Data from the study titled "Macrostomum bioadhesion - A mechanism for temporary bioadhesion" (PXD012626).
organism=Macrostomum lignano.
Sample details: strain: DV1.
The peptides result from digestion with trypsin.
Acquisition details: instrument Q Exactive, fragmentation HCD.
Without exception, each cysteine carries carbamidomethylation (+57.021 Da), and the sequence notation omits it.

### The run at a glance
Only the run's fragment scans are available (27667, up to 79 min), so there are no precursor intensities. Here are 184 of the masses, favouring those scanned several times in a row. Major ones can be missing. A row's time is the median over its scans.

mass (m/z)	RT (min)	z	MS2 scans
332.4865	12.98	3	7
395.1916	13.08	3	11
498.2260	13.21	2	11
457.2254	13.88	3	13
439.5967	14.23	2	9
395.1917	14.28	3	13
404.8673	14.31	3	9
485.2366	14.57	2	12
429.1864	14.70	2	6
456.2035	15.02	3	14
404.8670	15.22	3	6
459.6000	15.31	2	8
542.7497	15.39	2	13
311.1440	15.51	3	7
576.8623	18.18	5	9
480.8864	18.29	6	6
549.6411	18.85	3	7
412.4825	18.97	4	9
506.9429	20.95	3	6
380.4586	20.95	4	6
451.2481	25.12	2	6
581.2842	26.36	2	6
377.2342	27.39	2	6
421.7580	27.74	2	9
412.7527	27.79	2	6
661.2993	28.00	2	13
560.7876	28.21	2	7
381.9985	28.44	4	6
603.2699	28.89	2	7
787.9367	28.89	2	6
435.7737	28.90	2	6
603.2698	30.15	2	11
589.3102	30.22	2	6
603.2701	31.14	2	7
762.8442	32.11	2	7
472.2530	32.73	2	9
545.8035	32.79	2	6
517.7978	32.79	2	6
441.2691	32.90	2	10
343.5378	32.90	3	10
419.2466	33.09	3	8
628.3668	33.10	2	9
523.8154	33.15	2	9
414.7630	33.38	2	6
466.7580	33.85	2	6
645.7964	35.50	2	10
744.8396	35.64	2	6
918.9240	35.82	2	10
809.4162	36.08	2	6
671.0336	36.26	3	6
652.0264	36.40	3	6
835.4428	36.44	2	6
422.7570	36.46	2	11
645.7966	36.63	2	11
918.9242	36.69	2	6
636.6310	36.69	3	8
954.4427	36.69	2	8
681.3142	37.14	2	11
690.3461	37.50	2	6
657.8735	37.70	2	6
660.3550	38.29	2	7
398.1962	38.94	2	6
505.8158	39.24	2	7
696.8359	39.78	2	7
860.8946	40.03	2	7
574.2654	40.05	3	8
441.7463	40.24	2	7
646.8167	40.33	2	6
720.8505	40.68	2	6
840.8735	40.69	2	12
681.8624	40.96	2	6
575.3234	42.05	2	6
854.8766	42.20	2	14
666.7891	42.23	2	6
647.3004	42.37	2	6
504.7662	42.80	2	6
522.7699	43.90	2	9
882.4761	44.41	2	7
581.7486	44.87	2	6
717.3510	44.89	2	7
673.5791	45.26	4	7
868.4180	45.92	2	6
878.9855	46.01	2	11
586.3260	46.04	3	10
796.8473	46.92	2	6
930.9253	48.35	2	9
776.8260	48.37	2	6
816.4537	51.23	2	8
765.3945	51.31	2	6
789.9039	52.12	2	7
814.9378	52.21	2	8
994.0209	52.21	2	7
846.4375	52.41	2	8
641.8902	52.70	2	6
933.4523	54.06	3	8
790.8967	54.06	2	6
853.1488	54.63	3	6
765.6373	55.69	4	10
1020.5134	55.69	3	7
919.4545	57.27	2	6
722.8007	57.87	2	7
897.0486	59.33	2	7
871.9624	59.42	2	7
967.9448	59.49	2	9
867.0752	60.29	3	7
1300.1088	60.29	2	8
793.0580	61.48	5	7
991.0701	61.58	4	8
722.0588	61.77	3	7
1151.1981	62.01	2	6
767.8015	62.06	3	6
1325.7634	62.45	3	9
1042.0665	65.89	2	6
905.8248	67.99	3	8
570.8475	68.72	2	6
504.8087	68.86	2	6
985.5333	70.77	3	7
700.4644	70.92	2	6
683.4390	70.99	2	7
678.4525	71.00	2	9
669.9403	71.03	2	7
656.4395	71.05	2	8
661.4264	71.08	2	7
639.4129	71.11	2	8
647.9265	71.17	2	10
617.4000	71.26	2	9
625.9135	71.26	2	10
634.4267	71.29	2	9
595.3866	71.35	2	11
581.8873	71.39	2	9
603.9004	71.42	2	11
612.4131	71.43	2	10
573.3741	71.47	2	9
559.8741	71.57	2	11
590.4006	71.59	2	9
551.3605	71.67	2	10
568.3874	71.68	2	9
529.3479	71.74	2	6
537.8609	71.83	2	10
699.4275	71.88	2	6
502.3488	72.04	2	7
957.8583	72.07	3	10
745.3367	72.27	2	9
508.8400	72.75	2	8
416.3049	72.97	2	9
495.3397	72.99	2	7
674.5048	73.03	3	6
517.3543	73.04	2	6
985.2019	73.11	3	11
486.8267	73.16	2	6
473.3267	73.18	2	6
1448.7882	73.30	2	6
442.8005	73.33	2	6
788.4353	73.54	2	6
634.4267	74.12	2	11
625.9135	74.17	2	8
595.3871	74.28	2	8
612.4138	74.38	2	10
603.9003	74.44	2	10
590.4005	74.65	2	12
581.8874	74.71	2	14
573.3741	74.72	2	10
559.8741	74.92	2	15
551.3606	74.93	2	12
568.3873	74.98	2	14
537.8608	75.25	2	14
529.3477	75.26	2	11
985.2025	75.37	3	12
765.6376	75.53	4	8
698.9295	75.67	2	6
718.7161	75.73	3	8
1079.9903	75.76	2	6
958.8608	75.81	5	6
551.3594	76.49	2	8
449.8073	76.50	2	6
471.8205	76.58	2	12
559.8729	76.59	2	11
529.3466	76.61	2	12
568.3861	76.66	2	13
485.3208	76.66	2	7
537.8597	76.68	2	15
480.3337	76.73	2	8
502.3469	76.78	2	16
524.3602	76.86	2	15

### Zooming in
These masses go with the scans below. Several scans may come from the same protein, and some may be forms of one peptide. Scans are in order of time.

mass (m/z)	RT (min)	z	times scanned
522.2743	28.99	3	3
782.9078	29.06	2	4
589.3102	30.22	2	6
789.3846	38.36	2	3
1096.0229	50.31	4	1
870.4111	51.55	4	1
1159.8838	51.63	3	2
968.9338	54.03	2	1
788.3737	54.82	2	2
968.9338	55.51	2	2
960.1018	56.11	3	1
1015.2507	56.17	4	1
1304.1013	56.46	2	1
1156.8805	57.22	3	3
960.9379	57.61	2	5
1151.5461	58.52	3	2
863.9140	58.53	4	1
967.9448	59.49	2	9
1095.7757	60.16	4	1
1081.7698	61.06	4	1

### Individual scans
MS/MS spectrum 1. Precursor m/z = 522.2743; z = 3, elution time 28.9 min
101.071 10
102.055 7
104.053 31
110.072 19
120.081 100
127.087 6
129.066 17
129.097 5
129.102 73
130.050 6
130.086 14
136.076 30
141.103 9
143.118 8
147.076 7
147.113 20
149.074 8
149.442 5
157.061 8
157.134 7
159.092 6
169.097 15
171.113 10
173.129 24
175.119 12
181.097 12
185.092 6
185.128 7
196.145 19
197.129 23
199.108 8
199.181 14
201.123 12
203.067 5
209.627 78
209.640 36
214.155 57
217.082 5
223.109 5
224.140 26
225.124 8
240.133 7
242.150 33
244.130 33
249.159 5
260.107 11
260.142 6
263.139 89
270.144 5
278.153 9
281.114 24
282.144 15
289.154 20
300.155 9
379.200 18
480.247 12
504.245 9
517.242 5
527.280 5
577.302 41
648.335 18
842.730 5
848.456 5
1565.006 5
Best hit: MQKEISSLAPTTMK
Reliability: 0.99
Also possible: nothing close
Protein: a variant or close relative of Actin (BOX15_Mlig032221g1, A0A267GD08)
Matched peaks: 101.071: imm Q, 102.055: imm E, 104.053: imm M, 129.102: y1-H2O, 130.086: y1-NH3, 147.113: y1, 181.097: y3-H2O++, 260.107: b2, 260.142: y2-H2O, 278.153: y2, 289.154: y5++, 379.200: y3, 480.247: y4, 517.242: b4, 577.302: y5, 648.335: y6, 848.456: y8

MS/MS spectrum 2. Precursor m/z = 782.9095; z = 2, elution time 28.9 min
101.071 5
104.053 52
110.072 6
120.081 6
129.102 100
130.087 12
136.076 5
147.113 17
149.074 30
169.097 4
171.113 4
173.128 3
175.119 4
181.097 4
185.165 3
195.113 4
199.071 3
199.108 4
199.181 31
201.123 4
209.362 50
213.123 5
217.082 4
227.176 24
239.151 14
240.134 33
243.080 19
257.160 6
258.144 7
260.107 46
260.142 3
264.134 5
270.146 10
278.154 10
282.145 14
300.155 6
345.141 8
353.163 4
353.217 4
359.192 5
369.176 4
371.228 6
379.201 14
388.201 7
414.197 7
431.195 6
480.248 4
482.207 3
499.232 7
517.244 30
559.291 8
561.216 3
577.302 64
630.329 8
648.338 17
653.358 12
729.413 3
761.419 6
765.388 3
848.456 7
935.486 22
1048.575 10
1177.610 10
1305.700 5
The same neutral mass as scan 1, in a different charge state and at about the same time. Shared peaks include scan 1's b4, y1, y2, y3, y4, y5, y6 and y8.
Best hit: MQKEISSLAPTTMK
Reliability: 0.99
Also possible: nothing close
Protein: a variant or close relative of Actin (BOX15_Mlig032221g1, A0A267GD08)
Matched peaks: 101.071: imm Q, 104.053: imm M, 129.102: y1-H2O, 130.087: y1-NH3, 147.113: y1, 169.097: int(AP), 171.113: int(PT-CO), 173.128: int(IS-CO), 181.097: int(PT-H2O), 199.108: int(PT), 201.123: int(IS), 240.134: int(KE-H2O), 243.080: b2-NH3, 257.160: int(QK), 258.144: int(KE), 260.107: b2, 260.142: y2-H2O, 270.146: int(APT), 278.154: y2, 282.145: int(PTT-H2O), 300.155: int(PTT), 353.217: int(KEI-H2O), 359.192: int(SSLA), 371.228: int(KEI), 379.201: y3, 388.201: b3, 431.195: int(PTTM), 480.248: y4, 499.232: b4-H2O, 517.244: b4, 559.291: y5-H2O, 577.302: y5, 630.329: b5, 648.338: y6, 653.358: y12++, 761.419: y7, 848.456: y8, 935.486: y9, 1048.575: y10, 1177.610: y11, 1305.700: y12

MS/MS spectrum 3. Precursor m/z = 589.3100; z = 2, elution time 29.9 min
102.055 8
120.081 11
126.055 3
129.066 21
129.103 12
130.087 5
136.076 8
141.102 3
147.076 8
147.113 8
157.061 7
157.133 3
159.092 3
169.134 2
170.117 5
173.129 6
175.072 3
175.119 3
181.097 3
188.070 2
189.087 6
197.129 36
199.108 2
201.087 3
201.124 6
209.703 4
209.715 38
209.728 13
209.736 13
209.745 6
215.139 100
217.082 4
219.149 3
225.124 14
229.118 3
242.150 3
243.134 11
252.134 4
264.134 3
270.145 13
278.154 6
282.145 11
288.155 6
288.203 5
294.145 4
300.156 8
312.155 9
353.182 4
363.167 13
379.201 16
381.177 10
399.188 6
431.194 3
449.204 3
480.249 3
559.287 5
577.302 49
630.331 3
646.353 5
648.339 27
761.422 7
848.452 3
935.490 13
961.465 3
Against scan 1, the neutral mass is about 387.20 Da lighter. Recurring here: scan 1's y1, y2, y3, y4, y5, y6 and y8.
Best hit: EISSLAPTTMK
Reliability: 0.99
Also possible: nothing close
Protein: a variant or close relative of Actin (BOX15_Mlig032221g1, A0A267GD08)
Matched peaks: 102.055: a1, 129.103: y1-H2O, 130.087: y1-NH3, 147.076: int(SS-CO), 147.113: y1, 157.061: int(SS-H2O), 173.129: int(IS-CO), 175.072: int(SS), 181.097: int(PT-H2O), 199.108: int(PT), 201.124: int(IS), 215.139: a2, 225.124: b2-H2O, 243.134: b2, 252.134: int(APT-H2O), 270.145: int(APT), 278.154: y2, 282.145: int(PTT-H2O), 288.155: int(ISS), 300.156: int(PTT), 312.155: b3-H2O, 379.201: y3, 399.188: b4-H2O, 431.194: int(PTTM), 480.249: y4, 559.287: y5-H2O, 577.302: y5, 630.331: y6-H2O, 648.339: y6, 761.422: y7, 848.452: y8, 935.490: y9

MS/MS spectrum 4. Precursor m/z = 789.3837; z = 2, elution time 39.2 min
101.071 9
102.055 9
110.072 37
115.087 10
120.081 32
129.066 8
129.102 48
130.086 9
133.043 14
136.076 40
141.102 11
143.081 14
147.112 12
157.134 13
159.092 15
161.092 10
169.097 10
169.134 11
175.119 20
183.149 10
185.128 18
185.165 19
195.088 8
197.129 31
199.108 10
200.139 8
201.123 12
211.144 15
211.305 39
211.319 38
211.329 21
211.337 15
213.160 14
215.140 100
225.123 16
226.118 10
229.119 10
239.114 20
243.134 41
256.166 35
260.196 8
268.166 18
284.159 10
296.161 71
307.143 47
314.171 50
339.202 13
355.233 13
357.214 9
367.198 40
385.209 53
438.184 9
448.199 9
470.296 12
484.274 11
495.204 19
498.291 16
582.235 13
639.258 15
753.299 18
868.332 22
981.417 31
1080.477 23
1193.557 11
Best hit: EIAALVIDNGSGMCK
Reliability: 0.99
Also possible: nothing close
Protein: a variant or close relative of Actin (BOX15_Mlig032221g1, A0A267GD08)
Matched peaks: 102.055: a1, 115.087: int(AA-CO), 129.102: y1-H2O, 130.086: y1-NH3, 133.043: imm C(cam), 143.081: int(AA), 147.112: y1, 157.134: int(IA-CO), 185.128: int(IA), 185.165: int(LV-CO), 201.123: int(ID-CO), 213.160: int(LV), 215.140: a2, 225.123: b2-H2O, 229.119: int(ID), 243.134: b2, 256.166: int(IAA), 296.161: b3-H2O, 307.143: y2, 314.171: b3, 355.233: int(AALV), 357.214: a4, 367.198: b4-H2O, 385.209: b4, 438.184: y3, 470.296: a5, 495.204: y4, 498.291: b5, 582.235: y5, 639.258: y6, 753.299: y7, 868.332: y8, 981.417: y9, 1080.477: y10, 1193.557: y11

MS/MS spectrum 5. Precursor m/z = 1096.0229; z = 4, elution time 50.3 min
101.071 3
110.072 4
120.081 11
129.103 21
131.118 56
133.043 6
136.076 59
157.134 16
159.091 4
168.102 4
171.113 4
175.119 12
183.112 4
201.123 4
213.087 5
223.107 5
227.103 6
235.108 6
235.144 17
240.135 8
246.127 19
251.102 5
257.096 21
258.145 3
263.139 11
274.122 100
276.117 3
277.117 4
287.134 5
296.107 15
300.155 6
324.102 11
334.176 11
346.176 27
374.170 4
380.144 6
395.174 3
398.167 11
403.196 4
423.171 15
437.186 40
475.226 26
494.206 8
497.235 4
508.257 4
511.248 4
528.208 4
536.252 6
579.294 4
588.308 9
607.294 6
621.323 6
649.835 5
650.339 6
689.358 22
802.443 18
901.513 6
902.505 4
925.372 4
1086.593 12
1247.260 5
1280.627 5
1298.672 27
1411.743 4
Best hit: LCYVALDFEQEMQTAASSSSLEKSYELPDGQVITIGNER at M+2
Reliability: 0.85
Also possible: nothing close
Protein: a variant or close relative of Actin (BOX15_Mlig032221g1, A0A267GD08)
Matched peaks: 101.071: imm Q, 120.081: imm F, 133.043: imm C(cam), 136.076: imm Y, 171.113: int(VA), 175.119: y1, 183.112: int(SL-H2O), 201.123: int(SL), 213.087: int(PD), 223.107: int(SY-CO), 235.144: int(YV-CO), 240.135: int(EK-H2O), 246.127: a2, 251.102: int(SY), 258.145: int(EK), 263.139: int(YV), 274.122: b2, 277.117: int(FE), 287.134: y2-NH3, 296.107: int(CY-CO), 300.155: int(ALD), 324.102: int(CY), 334.176: int(YVA), 380.144: int(SYE), 398.167: int(PDGQ), 423.171: int(CYV), 437.186: b3, 475.226: y4, 494.206: int(CYVA), 497.235: int(PDGQV), 508.257: a4, 536.252: b4, 579.294: a5, 588.308: y5, 607.294: b5, 649.835: y12++, 650.339: y12++ M+1, 689.358: y6, 802.443: y7, 901.513: y8, 1086.593: y10, 1298.672: y12, 1411.743: y13

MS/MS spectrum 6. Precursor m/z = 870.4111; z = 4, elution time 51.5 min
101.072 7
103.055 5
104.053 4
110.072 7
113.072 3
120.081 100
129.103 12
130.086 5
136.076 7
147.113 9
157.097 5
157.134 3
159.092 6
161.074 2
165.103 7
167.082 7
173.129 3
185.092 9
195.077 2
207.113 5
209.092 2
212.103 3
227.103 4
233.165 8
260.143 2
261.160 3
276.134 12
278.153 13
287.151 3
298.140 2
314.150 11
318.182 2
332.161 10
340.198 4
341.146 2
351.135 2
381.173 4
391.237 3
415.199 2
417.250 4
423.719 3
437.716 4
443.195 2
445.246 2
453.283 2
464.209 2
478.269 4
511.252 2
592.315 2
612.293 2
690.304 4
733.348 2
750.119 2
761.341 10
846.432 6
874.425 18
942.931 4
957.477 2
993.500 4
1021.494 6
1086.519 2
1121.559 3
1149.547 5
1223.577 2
Best hit: FRCPEALFQPSFLGMESSGIHETTYNSIMK at M+1
Reliability: 0.99
Also possible: nothing close
Protein: a variant or close relative of Actin (BOX15_Mlig032221g1, A0A267GD08)
Matched peaks: 101.072: imm Q, 104.053: imm M, 110.072: imm H, 120.081: imm F, 129.103: y1-H2O, 130.086: y1-NH3, 136.076: imm Y, 147.113: y1, 157.097: int(PS-CO), 167.082: int(PS-H2O), 185.092: int(PS), 209.092: int(PE-H2O), 227.103: int(PE), 233.165: int(LF-CO), 260.143: y2-H2O, 261.160: int(LF), 276.134: int(FQ), 278.153: y2, 287.151: b2-NH3, 298.140: int(PEA), 314.150: int(PSF-H2O), 318.182: int(FLG), 332.161: int(PSF), 381.173: b6++, 391.237: y3, 437.716: b7++, 445.246: int(PSFL), 464.209: b3, 478.269: y4, 511.252: b8++, 592.315: y5, 612.293: y10++, 690.304: b5, 733.348: a6, 761.341: b6, 846.432: a7, 874.425: b7, 942.931: y17++, 957.477: y8, 993.500: a8, 1021.494: b8, 1086.519: y9, 1121.559: a9, 1149.547: b9, 1223.577: y10

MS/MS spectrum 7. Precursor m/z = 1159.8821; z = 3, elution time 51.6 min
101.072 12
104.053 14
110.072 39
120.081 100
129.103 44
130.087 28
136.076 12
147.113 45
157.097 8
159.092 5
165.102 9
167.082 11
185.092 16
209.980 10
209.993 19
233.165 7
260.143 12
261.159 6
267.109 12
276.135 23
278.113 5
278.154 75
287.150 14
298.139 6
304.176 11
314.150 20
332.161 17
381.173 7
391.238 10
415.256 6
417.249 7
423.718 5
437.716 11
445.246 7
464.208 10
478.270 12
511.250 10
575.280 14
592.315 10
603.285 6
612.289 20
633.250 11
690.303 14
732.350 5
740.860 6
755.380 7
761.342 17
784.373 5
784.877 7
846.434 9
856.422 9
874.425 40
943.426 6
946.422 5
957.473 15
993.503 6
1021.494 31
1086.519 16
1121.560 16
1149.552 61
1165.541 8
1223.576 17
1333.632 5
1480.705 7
Best hit: FRCPEALFQPSFLGMESSGIHETTYNSIMK
Reliability: 0.99
Also possible: nothing close
Protein: a variant or close relative of Actin (BOX15_Mlig032221g1, A0A267GD08)
Matched peaks: 101.072: imm Q, 104.053: imm M, 110.072: imm H, 120.081: imm F, 129.103: y1-H2O, 130.087: y1-NH3, 136.076: imm Y, 147.113: y1, 157.097: int(PS-CO), 167.082: int(PS-H2O), 185.092: int(PS), 233.165: int(LF-CO), 260.143: y2-H2O, 261.159: int(LF), 267.109: int(HE), 276.135: int(FQ), 278.113: int(YN), 278.154: y2, 287.150: b2-NH3, 298.139: int(PEA), 304.176: b2, 314.150: int(PSF-H2O), 332.161: int(PSF), 381.173: b6++, 391.238: y3, 437.716: b7++, 445.246: int(PSFL), 464.208: b3, 478.270: y4, 511.250: b8++, 575.280: b9++, 592.315: y5, 603.285: y10-H2O++, 612.289: y10++, 690.303: b5, 732.350: b12-NH3++, 740.860: b12++, 755.380: y6, 761.342: b6, 784.373: y14++, 784.877: y14++ M+1, 846.434: a7, 856.422: y7, 874.425: b7, 957.473: y8, 993.503: a8, 1021.494: b8, 1086.519: y9, 1121.560: a9, 1149.552: b9, 1223.576: y10, 1333.632: b11, 1480.705: b12

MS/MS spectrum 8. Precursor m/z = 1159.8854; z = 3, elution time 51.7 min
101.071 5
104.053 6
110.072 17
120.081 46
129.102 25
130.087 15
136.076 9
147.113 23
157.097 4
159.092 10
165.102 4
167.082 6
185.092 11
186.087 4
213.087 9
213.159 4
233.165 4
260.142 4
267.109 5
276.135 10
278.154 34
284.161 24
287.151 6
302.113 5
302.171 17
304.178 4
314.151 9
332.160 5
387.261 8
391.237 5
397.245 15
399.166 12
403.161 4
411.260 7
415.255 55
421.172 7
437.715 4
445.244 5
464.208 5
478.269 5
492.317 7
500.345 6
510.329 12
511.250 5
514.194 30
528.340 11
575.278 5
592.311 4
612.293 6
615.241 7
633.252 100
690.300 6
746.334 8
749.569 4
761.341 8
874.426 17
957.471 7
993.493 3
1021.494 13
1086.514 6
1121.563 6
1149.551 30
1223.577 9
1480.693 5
Same precursor as scan 7 and at about the same time. The peaks in common include scan 7's y2, y3, y4, y5, y8, y9, y10 and y10++.
Best hit: FRCPEALFQPSFLGMESSGIHETTYNSIMK
Reliability: 0.99
Also possible: nothing close
Protein: a variant or close relative of Actin (BOX15_Mlig032221g1, A0A267GD08)
Matched peaks: 101.071: imm Q, 104.053: imm M, 110.072: imm H, 120.081: imm F, 129.102: y1-H2O, 130.087: y1-NH3, 136.076: imm Y, 147.113: y1, 260.142: y2-H2O, 278.154: y2, 287.151: b2-NH3, 304.178: b2, 314.151: int(PSF-H2O), 332.160: int(PSF), 391.237: y3, 437.715: b7++, 445.244: int(PSFL), 464.208: b3, 478.269: y4, 511.250: b8++, 575.278: b9++, 592.311: y5, 612.293: y10++, 690.300: b5, 761.341: b6, 874.426: b7, 957.471: y8, 993.493: a8, 1021.494: b8, 1086.514: y9, 1121.563: a9, 1149.551: b9, 1223.577: y10, 1480.693: b12

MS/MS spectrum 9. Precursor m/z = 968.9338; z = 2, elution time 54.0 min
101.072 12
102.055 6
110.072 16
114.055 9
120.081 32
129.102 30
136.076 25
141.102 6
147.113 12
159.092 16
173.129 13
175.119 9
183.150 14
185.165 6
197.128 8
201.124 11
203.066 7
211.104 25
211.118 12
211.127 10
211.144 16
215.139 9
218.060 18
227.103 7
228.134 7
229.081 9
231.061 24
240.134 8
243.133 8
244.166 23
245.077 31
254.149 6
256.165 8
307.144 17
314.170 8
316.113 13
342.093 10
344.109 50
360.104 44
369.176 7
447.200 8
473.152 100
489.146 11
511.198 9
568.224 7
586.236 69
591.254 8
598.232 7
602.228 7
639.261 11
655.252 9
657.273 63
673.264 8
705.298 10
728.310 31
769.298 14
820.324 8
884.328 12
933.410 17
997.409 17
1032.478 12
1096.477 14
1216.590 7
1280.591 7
Best hit: [Acetyl]-ADDEIAALVIDNGSGM[Oxidation]CK
Reliability: 0.99
Also possible: nothing close
Protein: a variant or close relative of Actin (BOX15_Mlig032221g1, A0A267GD08)
Matched peaks: 102.055: imm E, 114.055: b1, 129.102: y1-H2O, 147.113: y1, 203.066: int(DD-CO), 215.139: int(EI-CO), 229.081: b2, 231.061: int(DD), 243.133: int(EI), 245.077: int(DE), 256.165: int(IAA), 307.144: y2, 314.170: int(EIA), 316.113: a3, 342.093: int(DDE-H2O), 344.109: b3, 360.104: int(DDE), 447.200: y4-CH4SO, 473.152: b4, 511.198: y4, 568.224: b5-H2O, 586.236: b5, 591.254: y6-CH4SO, 598.232: y5, 639.261: b6-H2O, 655.252: y6, 657.273: b6, 705.298: y7-CH4SO, 728.310: b7, 769.298: y7, 820.324: y8-CH4SO, 884.328: y8, 933.410: y9-CH4SO, 997.409: y9, 1032.478: y10-CH4SO, 1096.477: y10, 1280.591: y12

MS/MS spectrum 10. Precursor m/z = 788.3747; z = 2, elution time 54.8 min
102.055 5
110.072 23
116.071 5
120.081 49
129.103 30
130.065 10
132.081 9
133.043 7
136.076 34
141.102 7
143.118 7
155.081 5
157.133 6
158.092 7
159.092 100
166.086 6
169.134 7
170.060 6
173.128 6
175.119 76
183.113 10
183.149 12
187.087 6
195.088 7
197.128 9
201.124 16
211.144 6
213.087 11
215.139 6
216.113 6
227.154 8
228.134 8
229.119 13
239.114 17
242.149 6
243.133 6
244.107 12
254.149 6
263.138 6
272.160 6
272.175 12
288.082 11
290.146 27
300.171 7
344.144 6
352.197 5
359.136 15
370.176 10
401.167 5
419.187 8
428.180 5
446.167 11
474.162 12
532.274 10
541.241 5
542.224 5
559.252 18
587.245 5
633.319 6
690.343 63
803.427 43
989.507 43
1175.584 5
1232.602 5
Best hit: IDDGWWLGTIEDR
Reliability: 0.99
Also possible: nothing close
Protein: SH3 domain-containing protein (BOX15_Mlig001183g1, A0A267FX63)
Matched peaks: 102.055: imm E, 158.092: y1-NH3, 159.092: imm W, 175.119: y1, 197.128: int(TI-H2O), 201.124: a2, 215.139: int(TI), 216.113: int(GW-CO), 229.119: b2, 243.133: int(IE), 244.107: int(GW), 254.149: int(LGT-H2O), 272.160: int(LGT), 272.175: int(WL-CO), 288.082: int(DDG), 290.146: y2, 300.171: int(WL), 344.144: b3, 359.136: int(DGW), 401.167: b4, 419.187: y3, 474.162: int(DDGW), 532.274: y4, 559.252: a5, 587.245: b5, 633.319: y5, 690.343: y6, 803.427: y7, 989.507: y8, 1175.584: y9, 1232.602: y10

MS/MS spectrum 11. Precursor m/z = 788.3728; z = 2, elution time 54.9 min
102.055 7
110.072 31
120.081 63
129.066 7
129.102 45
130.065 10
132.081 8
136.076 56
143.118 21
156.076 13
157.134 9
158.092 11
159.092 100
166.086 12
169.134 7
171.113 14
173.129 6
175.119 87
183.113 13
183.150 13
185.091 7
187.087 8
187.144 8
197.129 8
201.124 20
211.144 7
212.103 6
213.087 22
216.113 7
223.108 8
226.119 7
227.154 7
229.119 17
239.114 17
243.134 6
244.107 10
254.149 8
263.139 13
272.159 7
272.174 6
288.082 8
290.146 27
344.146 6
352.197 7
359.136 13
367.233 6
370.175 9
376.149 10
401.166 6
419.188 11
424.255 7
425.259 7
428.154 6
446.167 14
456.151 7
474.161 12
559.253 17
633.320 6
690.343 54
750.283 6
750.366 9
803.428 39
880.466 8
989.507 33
The same precursor as scan 10 and at about the same time. Recurring here: scan 10's b4, y1, y2, y3, y5, y6, y7 and y8.
Best hit: IDDGWWLGTIEDR
Reliability: 0.99
Also possible: nothing close
Protein: SH3 domain-containing protein (BOX15_Mlig001183g1, A0A267FX63)
Matched peaks: 102.055: imm E, 158.092: y1-NH3, 159.092: imm W, 175.119: y1, 201.124: a2, 229.119: b2, 254.149: int(LGT-H2O), 272.159: int(LGT), 288.082: int(DDG), 290.146: y2, 344.146: b3, 359.136: int(DGW), 401.166: b4, 419.188: y3, 474.161: int(DDGW), 633.320: y5, 690.343: y6, 803.428: y7, 989.507: y8

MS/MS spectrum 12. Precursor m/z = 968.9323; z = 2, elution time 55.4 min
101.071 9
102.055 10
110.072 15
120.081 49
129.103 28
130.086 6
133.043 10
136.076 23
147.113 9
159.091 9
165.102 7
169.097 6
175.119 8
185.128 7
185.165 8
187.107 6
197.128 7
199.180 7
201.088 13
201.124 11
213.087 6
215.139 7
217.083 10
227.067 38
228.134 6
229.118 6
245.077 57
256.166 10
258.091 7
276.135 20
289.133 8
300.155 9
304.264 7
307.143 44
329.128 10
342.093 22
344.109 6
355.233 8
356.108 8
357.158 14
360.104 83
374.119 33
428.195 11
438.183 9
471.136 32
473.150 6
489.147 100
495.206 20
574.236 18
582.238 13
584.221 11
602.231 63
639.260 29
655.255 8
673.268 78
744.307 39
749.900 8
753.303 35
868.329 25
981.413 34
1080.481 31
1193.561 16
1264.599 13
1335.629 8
Best hit: [Acetyl]-SDEDIAALVIDNGSGMCK
Reliability: 0.99
Also possible: nothing close
Protein: a variant or close relative of Actin (BOX15_Mlig032221g1, A0A267GD08)
Matched peaks: 102.055: a1, 129.103: y1-H2O, 130.086: y1-NH3, 133.043: imm C(cam), 147.113: y1, 185.128: int(IA), 201.124: int(DI-CO), 217.083: a2, 227.067: b2-H2O, 229.118: int(DI), 245.077: b2, 256.166: int(IAA), 289.133: y2-H2O, 300.155: int(DIA), 307.143: y2, 342.093: int(DED-H2O), 355.233: int(AALV), 356.108: b3-H2O, 360.104: int(DED), 374.119: b3, 438.183: y3, 471.136: b4-H2O, 489.147: b4, 495.206: y4, 574.236: a5, 582.238: y5, 584.221: b5-H2O, 602.231: b5, 639.260: y6, 655.255: b6-H2O, 673.268: b6, 744.307: b7, 753.303: y7, 868.329: y8, 981.413: y9, 1080.481: y10, 1193.561: y11, 1264.599: y12, 1335.629: y13

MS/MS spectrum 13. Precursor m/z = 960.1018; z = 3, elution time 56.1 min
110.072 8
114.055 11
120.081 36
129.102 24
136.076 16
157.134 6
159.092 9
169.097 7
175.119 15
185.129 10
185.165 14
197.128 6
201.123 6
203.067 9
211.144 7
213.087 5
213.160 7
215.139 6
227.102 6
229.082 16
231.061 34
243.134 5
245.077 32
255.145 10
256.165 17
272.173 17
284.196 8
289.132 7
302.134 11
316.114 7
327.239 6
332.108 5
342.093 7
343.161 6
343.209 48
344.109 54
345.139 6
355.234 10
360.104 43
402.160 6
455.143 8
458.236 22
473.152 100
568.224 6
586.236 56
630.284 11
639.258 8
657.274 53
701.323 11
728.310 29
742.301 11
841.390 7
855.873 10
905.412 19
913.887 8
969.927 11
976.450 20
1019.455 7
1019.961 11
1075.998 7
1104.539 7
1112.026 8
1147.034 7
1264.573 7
Relative to scan 9, the neutral mass is about 941.43 Da heavier. Shared peaks include scan 9's b1, b2, b3, b4, b5, b6 and b7.
Best hit: [Acetyl]-ADDEIAALVIDNGSGMCKAGFAGDDAPR
Reliability: 0.99
Also possible: nothing close
Protein: a variant or close relative of Actin (BOX15_Mlig032221g1, A0A267GD08)
Matched peaks: 114.055: b1, 120.081: imm F, 157.134: int(IA-CO), 169.097: int(AP), 175.119: y1, 185.129: int(IA), 185.165: int(LV-CO), 203.067: int(DD-CO), 213.160: int(LV), 215.139: int(EI-CO), 229.082: b2, 231.061: int(DD), 243.134: int(EI), 245.077: int(DE), 255.145: y2-NH3, 256.165: int(IAA), 272.173: y2, 284.196: int(ALV), 289.132: int(CK), 316.114: a3, 342.093: int(DDE-H2O), 343.161: int(IDN), 343.209: y3, 344.109: b3, 355.234: int(AALV), 360.104: int(DDE), 455.143: b4-H2O, 458.236: y4, 473.152: b4, 568.224: b5-H2O, 586.236: b5, 630.284: y6, 639.258: b6-H2O, 657.274: b6, 701.323: y7, 728.310: b7, 841.390: b8, 855.873: y17++, 905.412: y9, 969.927: y19++, 976.450: y10, 1019.455: y20++, 1019.961: y20++ M+1, 1075.998: y21++, 1104.539: y11, 1147.034: y23++, 1264.573: y12

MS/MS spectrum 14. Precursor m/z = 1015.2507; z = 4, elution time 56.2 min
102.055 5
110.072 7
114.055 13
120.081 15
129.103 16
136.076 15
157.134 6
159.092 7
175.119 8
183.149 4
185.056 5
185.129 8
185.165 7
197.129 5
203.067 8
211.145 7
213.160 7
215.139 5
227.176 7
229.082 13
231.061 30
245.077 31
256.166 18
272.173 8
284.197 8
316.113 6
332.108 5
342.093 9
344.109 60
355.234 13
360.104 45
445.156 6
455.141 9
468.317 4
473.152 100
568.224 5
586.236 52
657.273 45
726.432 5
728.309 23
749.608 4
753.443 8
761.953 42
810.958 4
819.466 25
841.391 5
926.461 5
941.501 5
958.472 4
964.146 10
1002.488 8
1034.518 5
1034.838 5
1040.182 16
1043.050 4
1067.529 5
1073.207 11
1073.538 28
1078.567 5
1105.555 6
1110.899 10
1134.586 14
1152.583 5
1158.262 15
Compared with scan 13, this peptide measures about 1179.69 Da heavier. Recurring here: that scan's b3, b4, b5, b6, b7, b8, y1 and y2.
Best hit: [Acetyl]-ADDEIAALVIDNGSGMCKAGFAGDDAPRAVFPSIVGRPR
Reliability: 0.90
Also possible: nothing close
Protein: a variant or close relative of Actin (BOX15_Mlig032221g1, A0A267GD08)
Matched peaks: 102.055: imm E, 114.055: b1, 120.081: imm F, 157.134: int(IA-CO), 175.119: y1, 185.129: int(IA), 185.165: int(LV-CO), 203.067: int(DD-CO), 213.160: int(LV), 229.082: b2, 231.061: int(DD), 245.077: int(DE), 256.166: int(IAA), 272.173: y2, 284.197: int(ALV), 316.113: a3, 342.093: int(DDE-H2O), 344.109: b3, 355.234: int(AALV), 360.104: int(DDE), 445.156: a4, 455.141: b4-H2O, 473.152: b4, 568.224: b5-H2O, 586.236: b5, 657.273: b6, 726.432: y13++, 728.309: b7, 753.443: y14-NH3++, 761.953: y14++, 810.958: y15-NH3++, 819.466: y15++, 841.391: b8, 964.146: y28+++, 1002.488: y29+++, 1040.182: y30+++, 1043.050: y20++, 1073.207: y31+++, 1073.538: y31+++ M+1, 1078.567: y21++, 1110.899: y32+++, 1134.586: y33+++, 1158.262: y34+++

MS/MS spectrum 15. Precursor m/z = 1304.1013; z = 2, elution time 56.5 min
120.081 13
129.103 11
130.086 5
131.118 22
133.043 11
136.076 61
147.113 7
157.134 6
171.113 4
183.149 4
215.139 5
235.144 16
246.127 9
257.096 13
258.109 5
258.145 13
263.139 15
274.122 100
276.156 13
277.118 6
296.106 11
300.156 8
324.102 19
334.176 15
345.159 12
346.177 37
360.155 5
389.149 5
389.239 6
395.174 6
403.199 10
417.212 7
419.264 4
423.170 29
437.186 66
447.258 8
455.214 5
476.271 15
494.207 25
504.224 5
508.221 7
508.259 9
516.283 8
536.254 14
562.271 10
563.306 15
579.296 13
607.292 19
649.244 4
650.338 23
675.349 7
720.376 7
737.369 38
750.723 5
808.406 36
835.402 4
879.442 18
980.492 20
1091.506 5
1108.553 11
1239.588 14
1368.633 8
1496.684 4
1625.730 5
Best hit: LCYVALDFEQEMQTAASSSSLEK
Reliability: 0.99
Also possible: nothing close
Protein: a variant or close relative of Actin (BOX15_Mlig032221g1, A0A267GD08)
Matched peaks: 120.081: imm F, 129.103: y1-H2O, 130.086: y1-NH3, 133.043: imm C(cam), 136.076: imm Y, 147.113: y1, 171.113: int(VA), 235.144: int(YV-CO), 246.127: a2, 258.109: int(EQ), 258.145: y2-H2O, 263.139: int(YV), 274.122: b2, 276.156: y2, 277.118: int(FE), 296.106: int(CY-CO), 300.156: int(ALD), 324.102: int(CY), 334.176: int(YVA), 389.149: int(QEM), 389.239: y3, 423.170: int(CYV), 437.186: b3, 447.258: int(YVAL), 476.271: y4, 494.207: int(CYVA), 508.259: a4, 536.254: b4, 563.306: y5, 579.296: a5, 607.292: b5, 650.338: y6, 720.376: b6, 737.369: y7, 808.406: y8, 835.402: b7, 879.442: y9, 980.492: y10, 1108.553: y11, 1496.684: y14, 1625.730: y15

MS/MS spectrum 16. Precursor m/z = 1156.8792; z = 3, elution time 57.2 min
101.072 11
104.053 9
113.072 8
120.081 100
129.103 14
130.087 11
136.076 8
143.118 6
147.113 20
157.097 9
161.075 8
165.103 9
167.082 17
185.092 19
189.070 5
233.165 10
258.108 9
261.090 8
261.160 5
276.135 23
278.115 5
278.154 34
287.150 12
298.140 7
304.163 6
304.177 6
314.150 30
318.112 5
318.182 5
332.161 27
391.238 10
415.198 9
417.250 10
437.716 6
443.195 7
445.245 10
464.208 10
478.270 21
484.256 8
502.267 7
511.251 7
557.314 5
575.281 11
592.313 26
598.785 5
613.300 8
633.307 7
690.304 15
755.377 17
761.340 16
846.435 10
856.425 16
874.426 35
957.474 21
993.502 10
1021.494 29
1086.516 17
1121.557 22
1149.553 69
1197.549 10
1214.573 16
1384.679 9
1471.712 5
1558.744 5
Best hit: FRCPEALFQPSFLGMESSGIQETTYNSIMK
Reliability: 0.99
Also possible: nothing close
Protein: a variant or close relative of Actin (BOX15_Mlig032221g1, A0A267GD08)
Matched peaks: 101.072: imm Q, 104.053: imm M, 120.081: imm F, 129.103: y1-H2O, 130.087: y1-NH3, 136.076: imm Y, 147.113: y1, 157.097: int(PS-CO), 161.075: int(GM-CO), 167.082: int(PS-H2O), 185.092: int(PS), 189.070: int(GM), 233.165: int(LF-CO), 258.108: int(QE), 261.090: int(ME), 261.160: int(LF), 276.135: int(FQ), 278.115: int(YN), 278.154: y2, 287.150: b2-NH3, 298.140: int(PEA), 304.177: b2, 314.150: int(PSF-H2O), 318.112: int(GME), 318.182: int(FLG), 332.161: int(PSF), 391.238: y3, 437.716: b7++, 445.245: int(PSFL), 464.208: b3, 478.270: y4, 502.267: int(PSFLG), 511.251: b8++, 575.281: b9++, 592.313: y5, 598.785: y10-H2O++, 633.307: int(PSFLGM), 690.304: b5, 755.377: y6, 761.340: b6, 846.435: a7, 856.425: y7, 874.426: b7, 957.474: y8, 993.502: a8, 1021.494: b8, 1086.516: y9, 1121.557: a9, 1149.553: b9, 1197.549: y10-NH3, 1214.573: y10, 1384.679: y12, 1471.712: y13, 1558.744: y14

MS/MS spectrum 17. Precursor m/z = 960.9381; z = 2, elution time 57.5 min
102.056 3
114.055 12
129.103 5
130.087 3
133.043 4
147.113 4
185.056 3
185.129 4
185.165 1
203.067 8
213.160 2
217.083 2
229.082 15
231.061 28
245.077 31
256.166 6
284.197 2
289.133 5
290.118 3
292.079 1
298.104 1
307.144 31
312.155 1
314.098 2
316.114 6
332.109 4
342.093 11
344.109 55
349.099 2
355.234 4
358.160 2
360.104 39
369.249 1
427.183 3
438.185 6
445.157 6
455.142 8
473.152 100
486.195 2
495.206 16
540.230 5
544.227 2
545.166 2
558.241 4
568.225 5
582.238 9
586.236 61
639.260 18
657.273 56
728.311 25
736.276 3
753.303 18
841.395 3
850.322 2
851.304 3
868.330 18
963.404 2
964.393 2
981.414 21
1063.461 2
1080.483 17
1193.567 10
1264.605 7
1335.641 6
Relative to scan 9, the neutral mass is about 15.99 Da lighter. Recurring here: scan 9's b2, b3, b4, b5, b6, b7, y1 and y2. Shifted by that mass: that scan's y4 to 495.206, y5 to 582.238, y6 to 639.260, y7 to 753.303, y8 to 868.330.
Best hit: [Acetyl]-ADDEIAALVIDNGSGMCK
Reliability: 0.99
Also possible: nothing close
Protein: a variant or close relative of Actin (BOX15_Mlig032221g1, A0A267GD08)
Matched peaks: 102.056: imm E, 114.055: b1, 129.103: y1-H2O, 130.087: y1-NH3, 133.043: imm C(cam), 147.113: y1, 185.129: int(IA), 185.165: int(LV-CO), 203.067: int(DD-CO), 213.160: int(LV), 217.083: int(DE-CO), 229.082: b2, 231.061: int(DD), 245.077: int(DE), 256.166: int(IAA), 284.197: int(ALV), 289.133: y2-H2O, 290.118: y2-NH3, 292.079: int(MC), 307.144: y2, 316.114: a3, 342.093: int(DDE-H2O), 344.109: b3, 349.099: int(GMC), 355.234: int(AALV), 358.160: int(DEI), 360.104: int(DDE), 369.249: int(IAAL), 438.185: y3, 445.157: a4, 455.142: b4-H2O, 473.152: b4, 495.206: y4, 558.241: a5, 568.225: b5-H2O, 582.238: y5, 586.236: b5, 639.260: y6, 657.273: b6, 728.311: b7, 736.276: y7-NH3, 753.303: y7, 841.395: b8, 850.322: y8-H2O, 851.304: y8-NH3, 868.330: y8, 963.404: y9-H2O, 964.393: y9-NH3, 981.414: y9, 1063.461: y10-NH3, 1080.483: y10, 1193.567: y11, 1264.605: y12, 1335.641: y13

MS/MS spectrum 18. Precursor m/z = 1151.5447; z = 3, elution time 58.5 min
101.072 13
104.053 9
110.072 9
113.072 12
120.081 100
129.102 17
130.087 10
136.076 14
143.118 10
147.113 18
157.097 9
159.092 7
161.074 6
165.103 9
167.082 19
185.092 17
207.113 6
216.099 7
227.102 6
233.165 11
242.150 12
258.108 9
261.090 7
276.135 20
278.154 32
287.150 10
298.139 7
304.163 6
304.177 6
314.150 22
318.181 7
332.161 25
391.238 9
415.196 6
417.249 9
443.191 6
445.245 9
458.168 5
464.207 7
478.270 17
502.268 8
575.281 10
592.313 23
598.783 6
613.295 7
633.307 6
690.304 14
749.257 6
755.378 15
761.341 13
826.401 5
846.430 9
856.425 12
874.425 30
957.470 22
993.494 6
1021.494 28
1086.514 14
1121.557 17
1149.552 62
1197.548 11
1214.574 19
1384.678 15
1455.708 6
Best hit: FRCPEALFQPSFLGMESAGIQETTYNSIMK
Reliability: 0.99
Also possible: nothing close
Protein: a variant or close relative of Actin (BOX15_Mlig032221g1, A0A267GD08)
Matched peaks: 101.072: imm Q, 104.053: imm M, 120.081: imm F, 129.102: y1-H2O, 130.087: y1-NH3, 136.076: imm Y, 147.113: y1, 157.097: int(PS-CO), 167.082: int(PS-H2O), 185.092: int(PS), 216.099: int(SAG), 227.102: int(PE), 242.150: int(IQ), 258.108: int(QE), 261.090: int(ME), 276.135: int(FQ), 278.154: y2, 287.150: b2-NH3, 298.139: int(PEA), 304.177: b2, 314.150: int(PSF-H2O), 318.181: int(FLG), 332.161: int(PSF), 391.238: y3, 445.245: int(PSFL), 458.168: int(CPEA), 464.207: b3, 478.270: y4, 502.268: int(PSFLG), 575.281: b9++, 592.313: y5, 598.783: y10-H2O++, 633.307: int(PSFLGM), 690.304: b5, 755.378: y6, 761.341: b6, 846.430: a7, 856.425: y7, 874.425: b7, 957.470: y8, 993.494: a8, 1021.494: b8, 1086.514: y9, 1121.557: a9, 1149.552: b9, 1197.548: y10-NH3, 1214.574: y10, 1384.678: y12, 1455.708: y13

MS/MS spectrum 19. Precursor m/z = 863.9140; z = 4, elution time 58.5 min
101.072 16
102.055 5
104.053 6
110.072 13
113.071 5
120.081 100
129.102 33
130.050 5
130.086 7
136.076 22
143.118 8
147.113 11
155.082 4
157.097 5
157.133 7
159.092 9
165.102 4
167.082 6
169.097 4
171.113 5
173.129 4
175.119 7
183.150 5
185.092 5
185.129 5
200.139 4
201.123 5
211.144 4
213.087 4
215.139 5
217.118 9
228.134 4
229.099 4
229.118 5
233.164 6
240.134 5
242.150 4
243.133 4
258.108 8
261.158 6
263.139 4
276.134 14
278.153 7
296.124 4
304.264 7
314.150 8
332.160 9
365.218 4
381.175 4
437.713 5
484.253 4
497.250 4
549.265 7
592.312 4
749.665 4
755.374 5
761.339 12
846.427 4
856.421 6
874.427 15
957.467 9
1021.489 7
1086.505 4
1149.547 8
The same neutral mass as scan 18, in a different charge state and at about the same time. Recurring here: that scan's b9, y1, y2, y5, y6, y7, y8 and y9.
Best hit: FRCPEALFQPSFLGMESAGIQETTYNSIMK
Reliability: 0.90
Also possible: nothing close
Protein: a variant or close relative of Actin (BOX15_Mlig032221g1, A0A267GD08)
Matched peaks: 101.072: imm Q, 102.055: imm E, 104.053: imm M, 120.081: imm F, 129.102: y1-H2O, 130.086: y1-NH3, 136.076: imm Y, 143.118: int(LG-CO), 147.113: y1, 157.097: int(PS-CO), 157.133: int(AL-CO), 167.082: int(PS-H2O), 171.113: int(LG), 173.129: int(SI-CO), 185.092: int(PS), 185.129: int(AL), 201.123: int(SI), 233.164: int(LF-CO), 242.150: int(IQ), 258.108: int(QE), 261.158: int(LF), 276.134: int(FQ), 278.153: y2, 314.150: int(PSF-H2O), 332.160: int(PSF), 381.175: b6++, 437.713: b7++, 592.312: y5, 755.374: y6, 761.339: b6, 846.427: a7, 856.421: y7, 874.427: b7, 957.467: y8, 1021.489: b8, 1086.505: y9, 1149.547: b9

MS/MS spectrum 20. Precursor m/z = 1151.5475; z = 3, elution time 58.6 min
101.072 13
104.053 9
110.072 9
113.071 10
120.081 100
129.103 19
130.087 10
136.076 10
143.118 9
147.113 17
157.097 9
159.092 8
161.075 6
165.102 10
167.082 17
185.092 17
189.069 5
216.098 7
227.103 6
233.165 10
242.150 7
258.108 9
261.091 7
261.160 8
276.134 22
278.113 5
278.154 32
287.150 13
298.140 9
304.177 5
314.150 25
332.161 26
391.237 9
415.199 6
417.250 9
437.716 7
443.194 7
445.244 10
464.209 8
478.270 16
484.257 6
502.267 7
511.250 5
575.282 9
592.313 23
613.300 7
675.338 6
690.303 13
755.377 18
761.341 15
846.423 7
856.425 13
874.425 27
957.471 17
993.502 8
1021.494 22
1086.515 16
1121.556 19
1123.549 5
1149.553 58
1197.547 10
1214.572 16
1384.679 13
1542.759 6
The same neutral mass as scan 19, in a different charge state and at about the same time. Recurring here: scan 19's b9, y1, y2, y5, y6, y7, y8 and y9.
Best hit: FRCPEALFQPSFLGMESAGIQETTYNSIMK
Reliability: 0.99
Also possible: nothing close
Protein: a variant or close relative of Actin (BOX15_Mlig032221g1, A0A267GD08)
Matched peaks: 101.072: imm Q, 104.053: imm M, 120.081: imm F, 129.103: y1-H2O, 130.087: y1-NH3, 136.076: imm Y, 147.113: y1, 157.097: int(PS-CO), 161.075: int(GM-CO), 167.082: int(PS-H2O), 185.092: int(PS), 189.069: int(GM), 216.098: int(SAG), 227.103: int(PE), 233.165: int(LF-CO), 242.150: int(IQ), 258.108: int(QE), 261.091: int(ME), 261.160: int(LF), 276.134: int(FQ), 278.113: int(YN), 278.154: y2, 287.150: b2-NH3, 298.140: int(PEA), 304.177: b2, 314.150: int(PSF-H2O), 332.161: int(PSF), 391.237: y3, 437.716: b7++, 445.244: int(PSFL), 464.209: b3, 478.270: y4, 502.267: int(PSFLG), 511.250: b8++, 575.282: b9++, 592.313: y5, 690.303: b5, 755.377: y6, 761.341: b6, 856.425: y7, 874.425: b7, 957.471: y8, 993.502: a8, 1021.494: b8, 1086.515: y9, 1121.556: a9, 1149.553: b9, 1197.547: y10-NH3, 1214.572: y10, 1384.679: y12, 1542.759: y14

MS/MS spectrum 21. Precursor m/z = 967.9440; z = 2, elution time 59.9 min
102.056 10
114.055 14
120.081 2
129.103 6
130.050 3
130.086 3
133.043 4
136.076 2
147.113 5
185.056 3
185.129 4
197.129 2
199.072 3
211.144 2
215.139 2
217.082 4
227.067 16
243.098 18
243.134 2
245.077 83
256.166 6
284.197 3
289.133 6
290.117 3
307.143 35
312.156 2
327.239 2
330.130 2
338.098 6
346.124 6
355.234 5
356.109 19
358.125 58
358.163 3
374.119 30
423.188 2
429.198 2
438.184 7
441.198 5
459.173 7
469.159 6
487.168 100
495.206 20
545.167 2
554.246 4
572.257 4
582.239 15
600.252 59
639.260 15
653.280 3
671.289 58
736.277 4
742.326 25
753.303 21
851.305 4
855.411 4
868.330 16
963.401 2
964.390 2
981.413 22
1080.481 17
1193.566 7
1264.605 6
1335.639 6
Relative to scan 4, the neutral mass is about 357.12 Da heavier. Recurring here: that scan's y4, y5, y6, y7, y8, y9, y10 and y11. Shifted by that mass: scan 4's b2 to 600.252 (b5 here), b3 to 671.289 (b6 here), b4 to 742.326 (b7 here), b5 to 855.411 (b8 here).
Best hit: [Acetyl]-AEDEIAALVIDNGSGMCK
Reliability: 0.99
Also possible: nothing close
Protein: a variant or close relative of Actin (BOX15_Mlig032221g1, A0A267GD08)
Matched peaks: 102.056: imm E, 114.055: b1, 129.103: y1-H2O, 130.086: y1-NH3, 133.043: imm C(cam), 147.113: y1, 185.129: int(IA), 215.139: int(EI-CO), 217.082: int(ED-CO), 227.067: int(ED-H2O), 243.098: b2, 243.134: int(EI), 245.077: int(ED), 256.166: int(IAA), 284.197: int(ALV), 289.133: y2-H2O, 290.117: y2-NH3, 307.143: y2, 330.130: a3, 355.234: int(AALV), 356.109: int(EDE-H2O), 358.125: b3, 358.163: int(DEI), 374.119: int(EDE), 429.198: int(DEIA), 438.184: y3, 459.173: a4, 469.159: b4-H2O, 487.168: b4, 495.206: y4, 572.257: a5, 582.239: y5, 600.252: b5, 639.260: y6, 653.280: b6-H2O, 671.289: b6, 736.277: y7-NH3, 742.326: b7, 753.303: y7, 851.305: y8-NH3, 855.411: b8, 868.330: y8, 963.401: y9-H2O, 964.390: y9-NH3, 981.413: y9, 1080.481: y10, 1193.566: y11, 1264.605: y12, 1335.639: y13

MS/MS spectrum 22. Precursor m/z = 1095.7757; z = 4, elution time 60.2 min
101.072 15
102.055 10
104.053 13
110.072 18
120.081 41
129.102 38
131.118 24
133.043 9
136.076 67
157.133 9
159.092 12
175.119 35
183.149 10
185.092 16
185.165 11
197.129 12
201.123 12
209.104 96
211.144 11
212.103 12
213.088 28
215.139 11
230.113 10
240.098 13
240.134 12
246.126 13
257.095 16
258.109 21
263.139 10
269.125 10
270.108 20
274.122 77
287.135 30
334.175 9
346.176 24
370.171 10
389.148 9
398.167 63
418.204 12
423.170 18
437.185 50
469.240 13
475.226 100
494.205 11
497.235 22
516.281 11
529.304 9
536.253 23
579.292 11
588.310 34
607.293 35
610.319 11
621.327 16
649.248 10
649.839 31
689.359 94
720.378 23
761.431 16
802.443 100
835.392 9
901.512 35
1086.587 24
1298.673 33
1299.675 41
Best hit: LCYVALDFEQEMQTAASSSSLEKSYELPDGQVITIGNER at M+1
Reliability: 0.90
Also possible: nothing close
Protein: a variant or close relative of Actin (BOX15_Mlig032221g1, A0A267GD08)
Matched peaks: 101.072: imm Q, 102.055: imm E, 104.053: imm M, 120.081: imm F, 133.043: imm C(cam), 136.076: imm Y, 175.119: y1, 183.149: int(LP-CO), 185.092: int(PD-CO), 197.129: int(IT-H2O), 201.123: int(SL), 211.144: int(LP), 212.103: int(QT-H2O), 213.088: int(PD), 215.139: int(IT), 230.113: int(QT), 240.098: int(EQ-H2O), 246.126: a2, 258.109: int(EQ), 263.139: int(YV), 270.108: int(PDG), 274.122: b2, 287.135: y2-NH3, 334.175: int(YVA), 389.148: int(QEM), 398.167: int(PDGQ), 418.204: y3, 423.170: int(CYV), 437.185: b3, 475.226: y4, 494.205: int(CYVA), 497.235: int(PDGQV), 536.253: b4, 579.292: a5, 588.310: y5, 607.293: b5, 610.319: int(PDGQVI), 649.839: y12++, 689.359: y6, 720.378: b6, 802.443: y7, 901.512: y8, 1086.587: y10, 1298.673: y12, 1299.675: y12 M+1

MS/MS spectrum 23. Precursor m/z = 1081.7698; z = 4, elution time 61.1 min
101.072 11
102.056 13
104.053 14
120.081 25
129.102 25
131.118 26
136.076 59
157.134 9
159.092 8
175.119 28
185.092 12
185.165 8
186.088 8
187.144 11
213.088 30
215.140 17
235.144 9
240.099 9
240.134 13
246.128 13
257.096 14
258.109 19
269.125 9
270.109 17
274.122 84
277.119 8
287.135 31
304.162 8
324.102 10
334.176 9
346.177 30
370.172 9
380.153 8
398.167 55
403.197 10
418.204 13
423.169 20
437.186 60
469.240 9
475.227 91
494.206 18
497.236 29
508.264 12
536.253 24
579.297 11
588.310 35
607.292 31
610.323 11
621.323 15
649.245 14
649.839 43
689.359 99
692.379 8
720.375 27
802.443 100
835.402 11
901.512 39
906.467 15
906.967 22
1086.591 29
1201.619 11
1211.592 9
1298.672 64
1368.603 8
Best hit: LCYVALDFDQEMSTAASSSSLEKSYELPDGQVITIGNER
Reliability: 0.90
Also possible: nothing close
Protein: a variant or close relative of Actin (BOX15_Mlig032221g1, A0A267GD08)
Matched peaks: 101.072: imm Q, 102.056: imm E, 104.053: imm M, 120.081: imm F, 136.076: imm Y, 175.119: y1, 185.092: int(PD-CO), 186.088: int(GQ), 187.144: int(IT-CO), 213.088: int(PD), 215.140: int(IT), 240.099: int(QE-H2O), 246.128: a2, 258.109: int(QE), 270.109: int(PDG), 274.122: b2, 287.135: y2-NH3, 304.162: y2, 324.102: int(CY), 334.176: int(YVA), 398.167: int(PDGQ), 418.204: y3, 423.169: int(CYV), 437.186: b3, 475.227: y4, 494.206: int(CYVA), 497.236: int(PDGQV), 536.253: b4, 579.297: a5, 588.310: y5, 607.292: b5, 610.323: int(PDGQVI), 649.839: y12++, 689.359: y6, 692.379: a6, 720.375: b6, 802.443: y7, 835.402: b7, 901.512: y8, 1086.591: y10, 1201.619: y11, 1298.672: y12

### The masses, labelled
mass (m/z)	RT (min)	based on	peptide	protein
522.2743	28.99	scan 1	MQKEISSLAPTTMK	a variant or close relative of Actin (A0A267GD08)
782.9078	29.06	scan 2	MQKEISSLAPTTMK	a variant or close relative of Actin (A0A267GD08)
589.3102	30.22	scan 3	EISSLAPTTMK	a variant or close relative of Actin (A0A267GD08)
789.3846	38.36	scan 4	EIAALVIDNGSGMCK	a variant or close relative of Actin (A0A267GD08)
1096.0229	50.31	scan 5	LCYVALDFEQEMQTAASSSSLEKSYELPDGQVITIGNER at M+2	a variant or close relative of Actin (A0A267GD08)
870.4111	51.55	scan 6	FRCPEALFQPSFLGMESSGIHETTYNSIMK at M+1	a variant or close relative of Actin (A0A267GD08)
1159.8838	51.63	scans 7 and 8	FRCPEALFQPSFLGMESSGIHETTYNSIMK	a variant or close relative of Actin (A0A267GD08)
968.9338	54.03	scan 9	[Acetyl]-ADDEIAALVIDNGSGM[Oxidation]CK	a variant or close relative of Actin (A0A267GD08)
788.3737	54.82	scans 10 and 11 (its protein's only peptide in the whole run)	IDDGWWLGTIEDR	SH3 domain-containing protein (A0A267FX63) (rests on one peptide)
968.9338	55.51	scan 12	[Acetyl]-SDEDIAALVIDNGSGMCK	a variant or close relative of Actin (A0A267GD08)
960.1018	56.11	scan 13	[Acetyl]-ADDEIAALVIDNGSGMCKAGFAGDDAPR	a variant or close relative of Actin (A0A267GD08)
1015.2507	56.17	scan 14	[Acetyl]-ADDEIAALVIDNGSGMCKAGFAGDDAPRAVFPSIVGRPR	a variant or close relative of Actin (A0A267GD08)
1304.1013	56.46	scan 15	LCYVALDFEQEMQTAASSSSLEK	a variant or close relative of Actin (A0A267GD08)
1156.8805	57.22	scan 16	FRCPEALFQPSFLGMESSGIQETTYNSIMK	a variant or close relative of Actin (A0A267GD08)
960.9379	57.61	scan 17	[Acetyl]-ADDEIAALVIDNGSGMCK	a variant or close relative of Actin (A0A267GD08)
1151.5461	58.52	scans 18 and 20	FRCPEALFQPSFLGMESAGIQETTYNSIMK	a variant or close relative of Actin (A0A267GD08)
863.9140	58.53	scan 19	FRCPEALFQPSFLGMESAGIQETTYNSIMK	a variant or close relative of Actin (A0A267GD08)
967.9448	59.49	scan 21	[Acetyl]-AEDEIAALVIDNGSGMCK	a variant or close relative of Actin (A0A267GD08)
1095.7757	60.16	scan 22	LCYVALDFEQEMQTAASSSSLEKSYELPDGQVITIGNER at M+1	a variant or close relative of Actin (A0A267GD08)
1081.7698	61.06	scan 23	LCYVALDFDQEMSTAASSSSLEKSYELPDGQVITIGNER	a variant or close relative of Actin (A0A267GD08)

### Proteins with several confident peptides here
- Scans 1, 2, 3, 4, 5, 6, 7, 8, 9, 12, 13, 14, 15, 16, 17, 18, 19, 20, 21, 22 and 23: 14 peptides of Actin (BOX15_Mlig032221g1, A0A267GD08) or of its close relatives.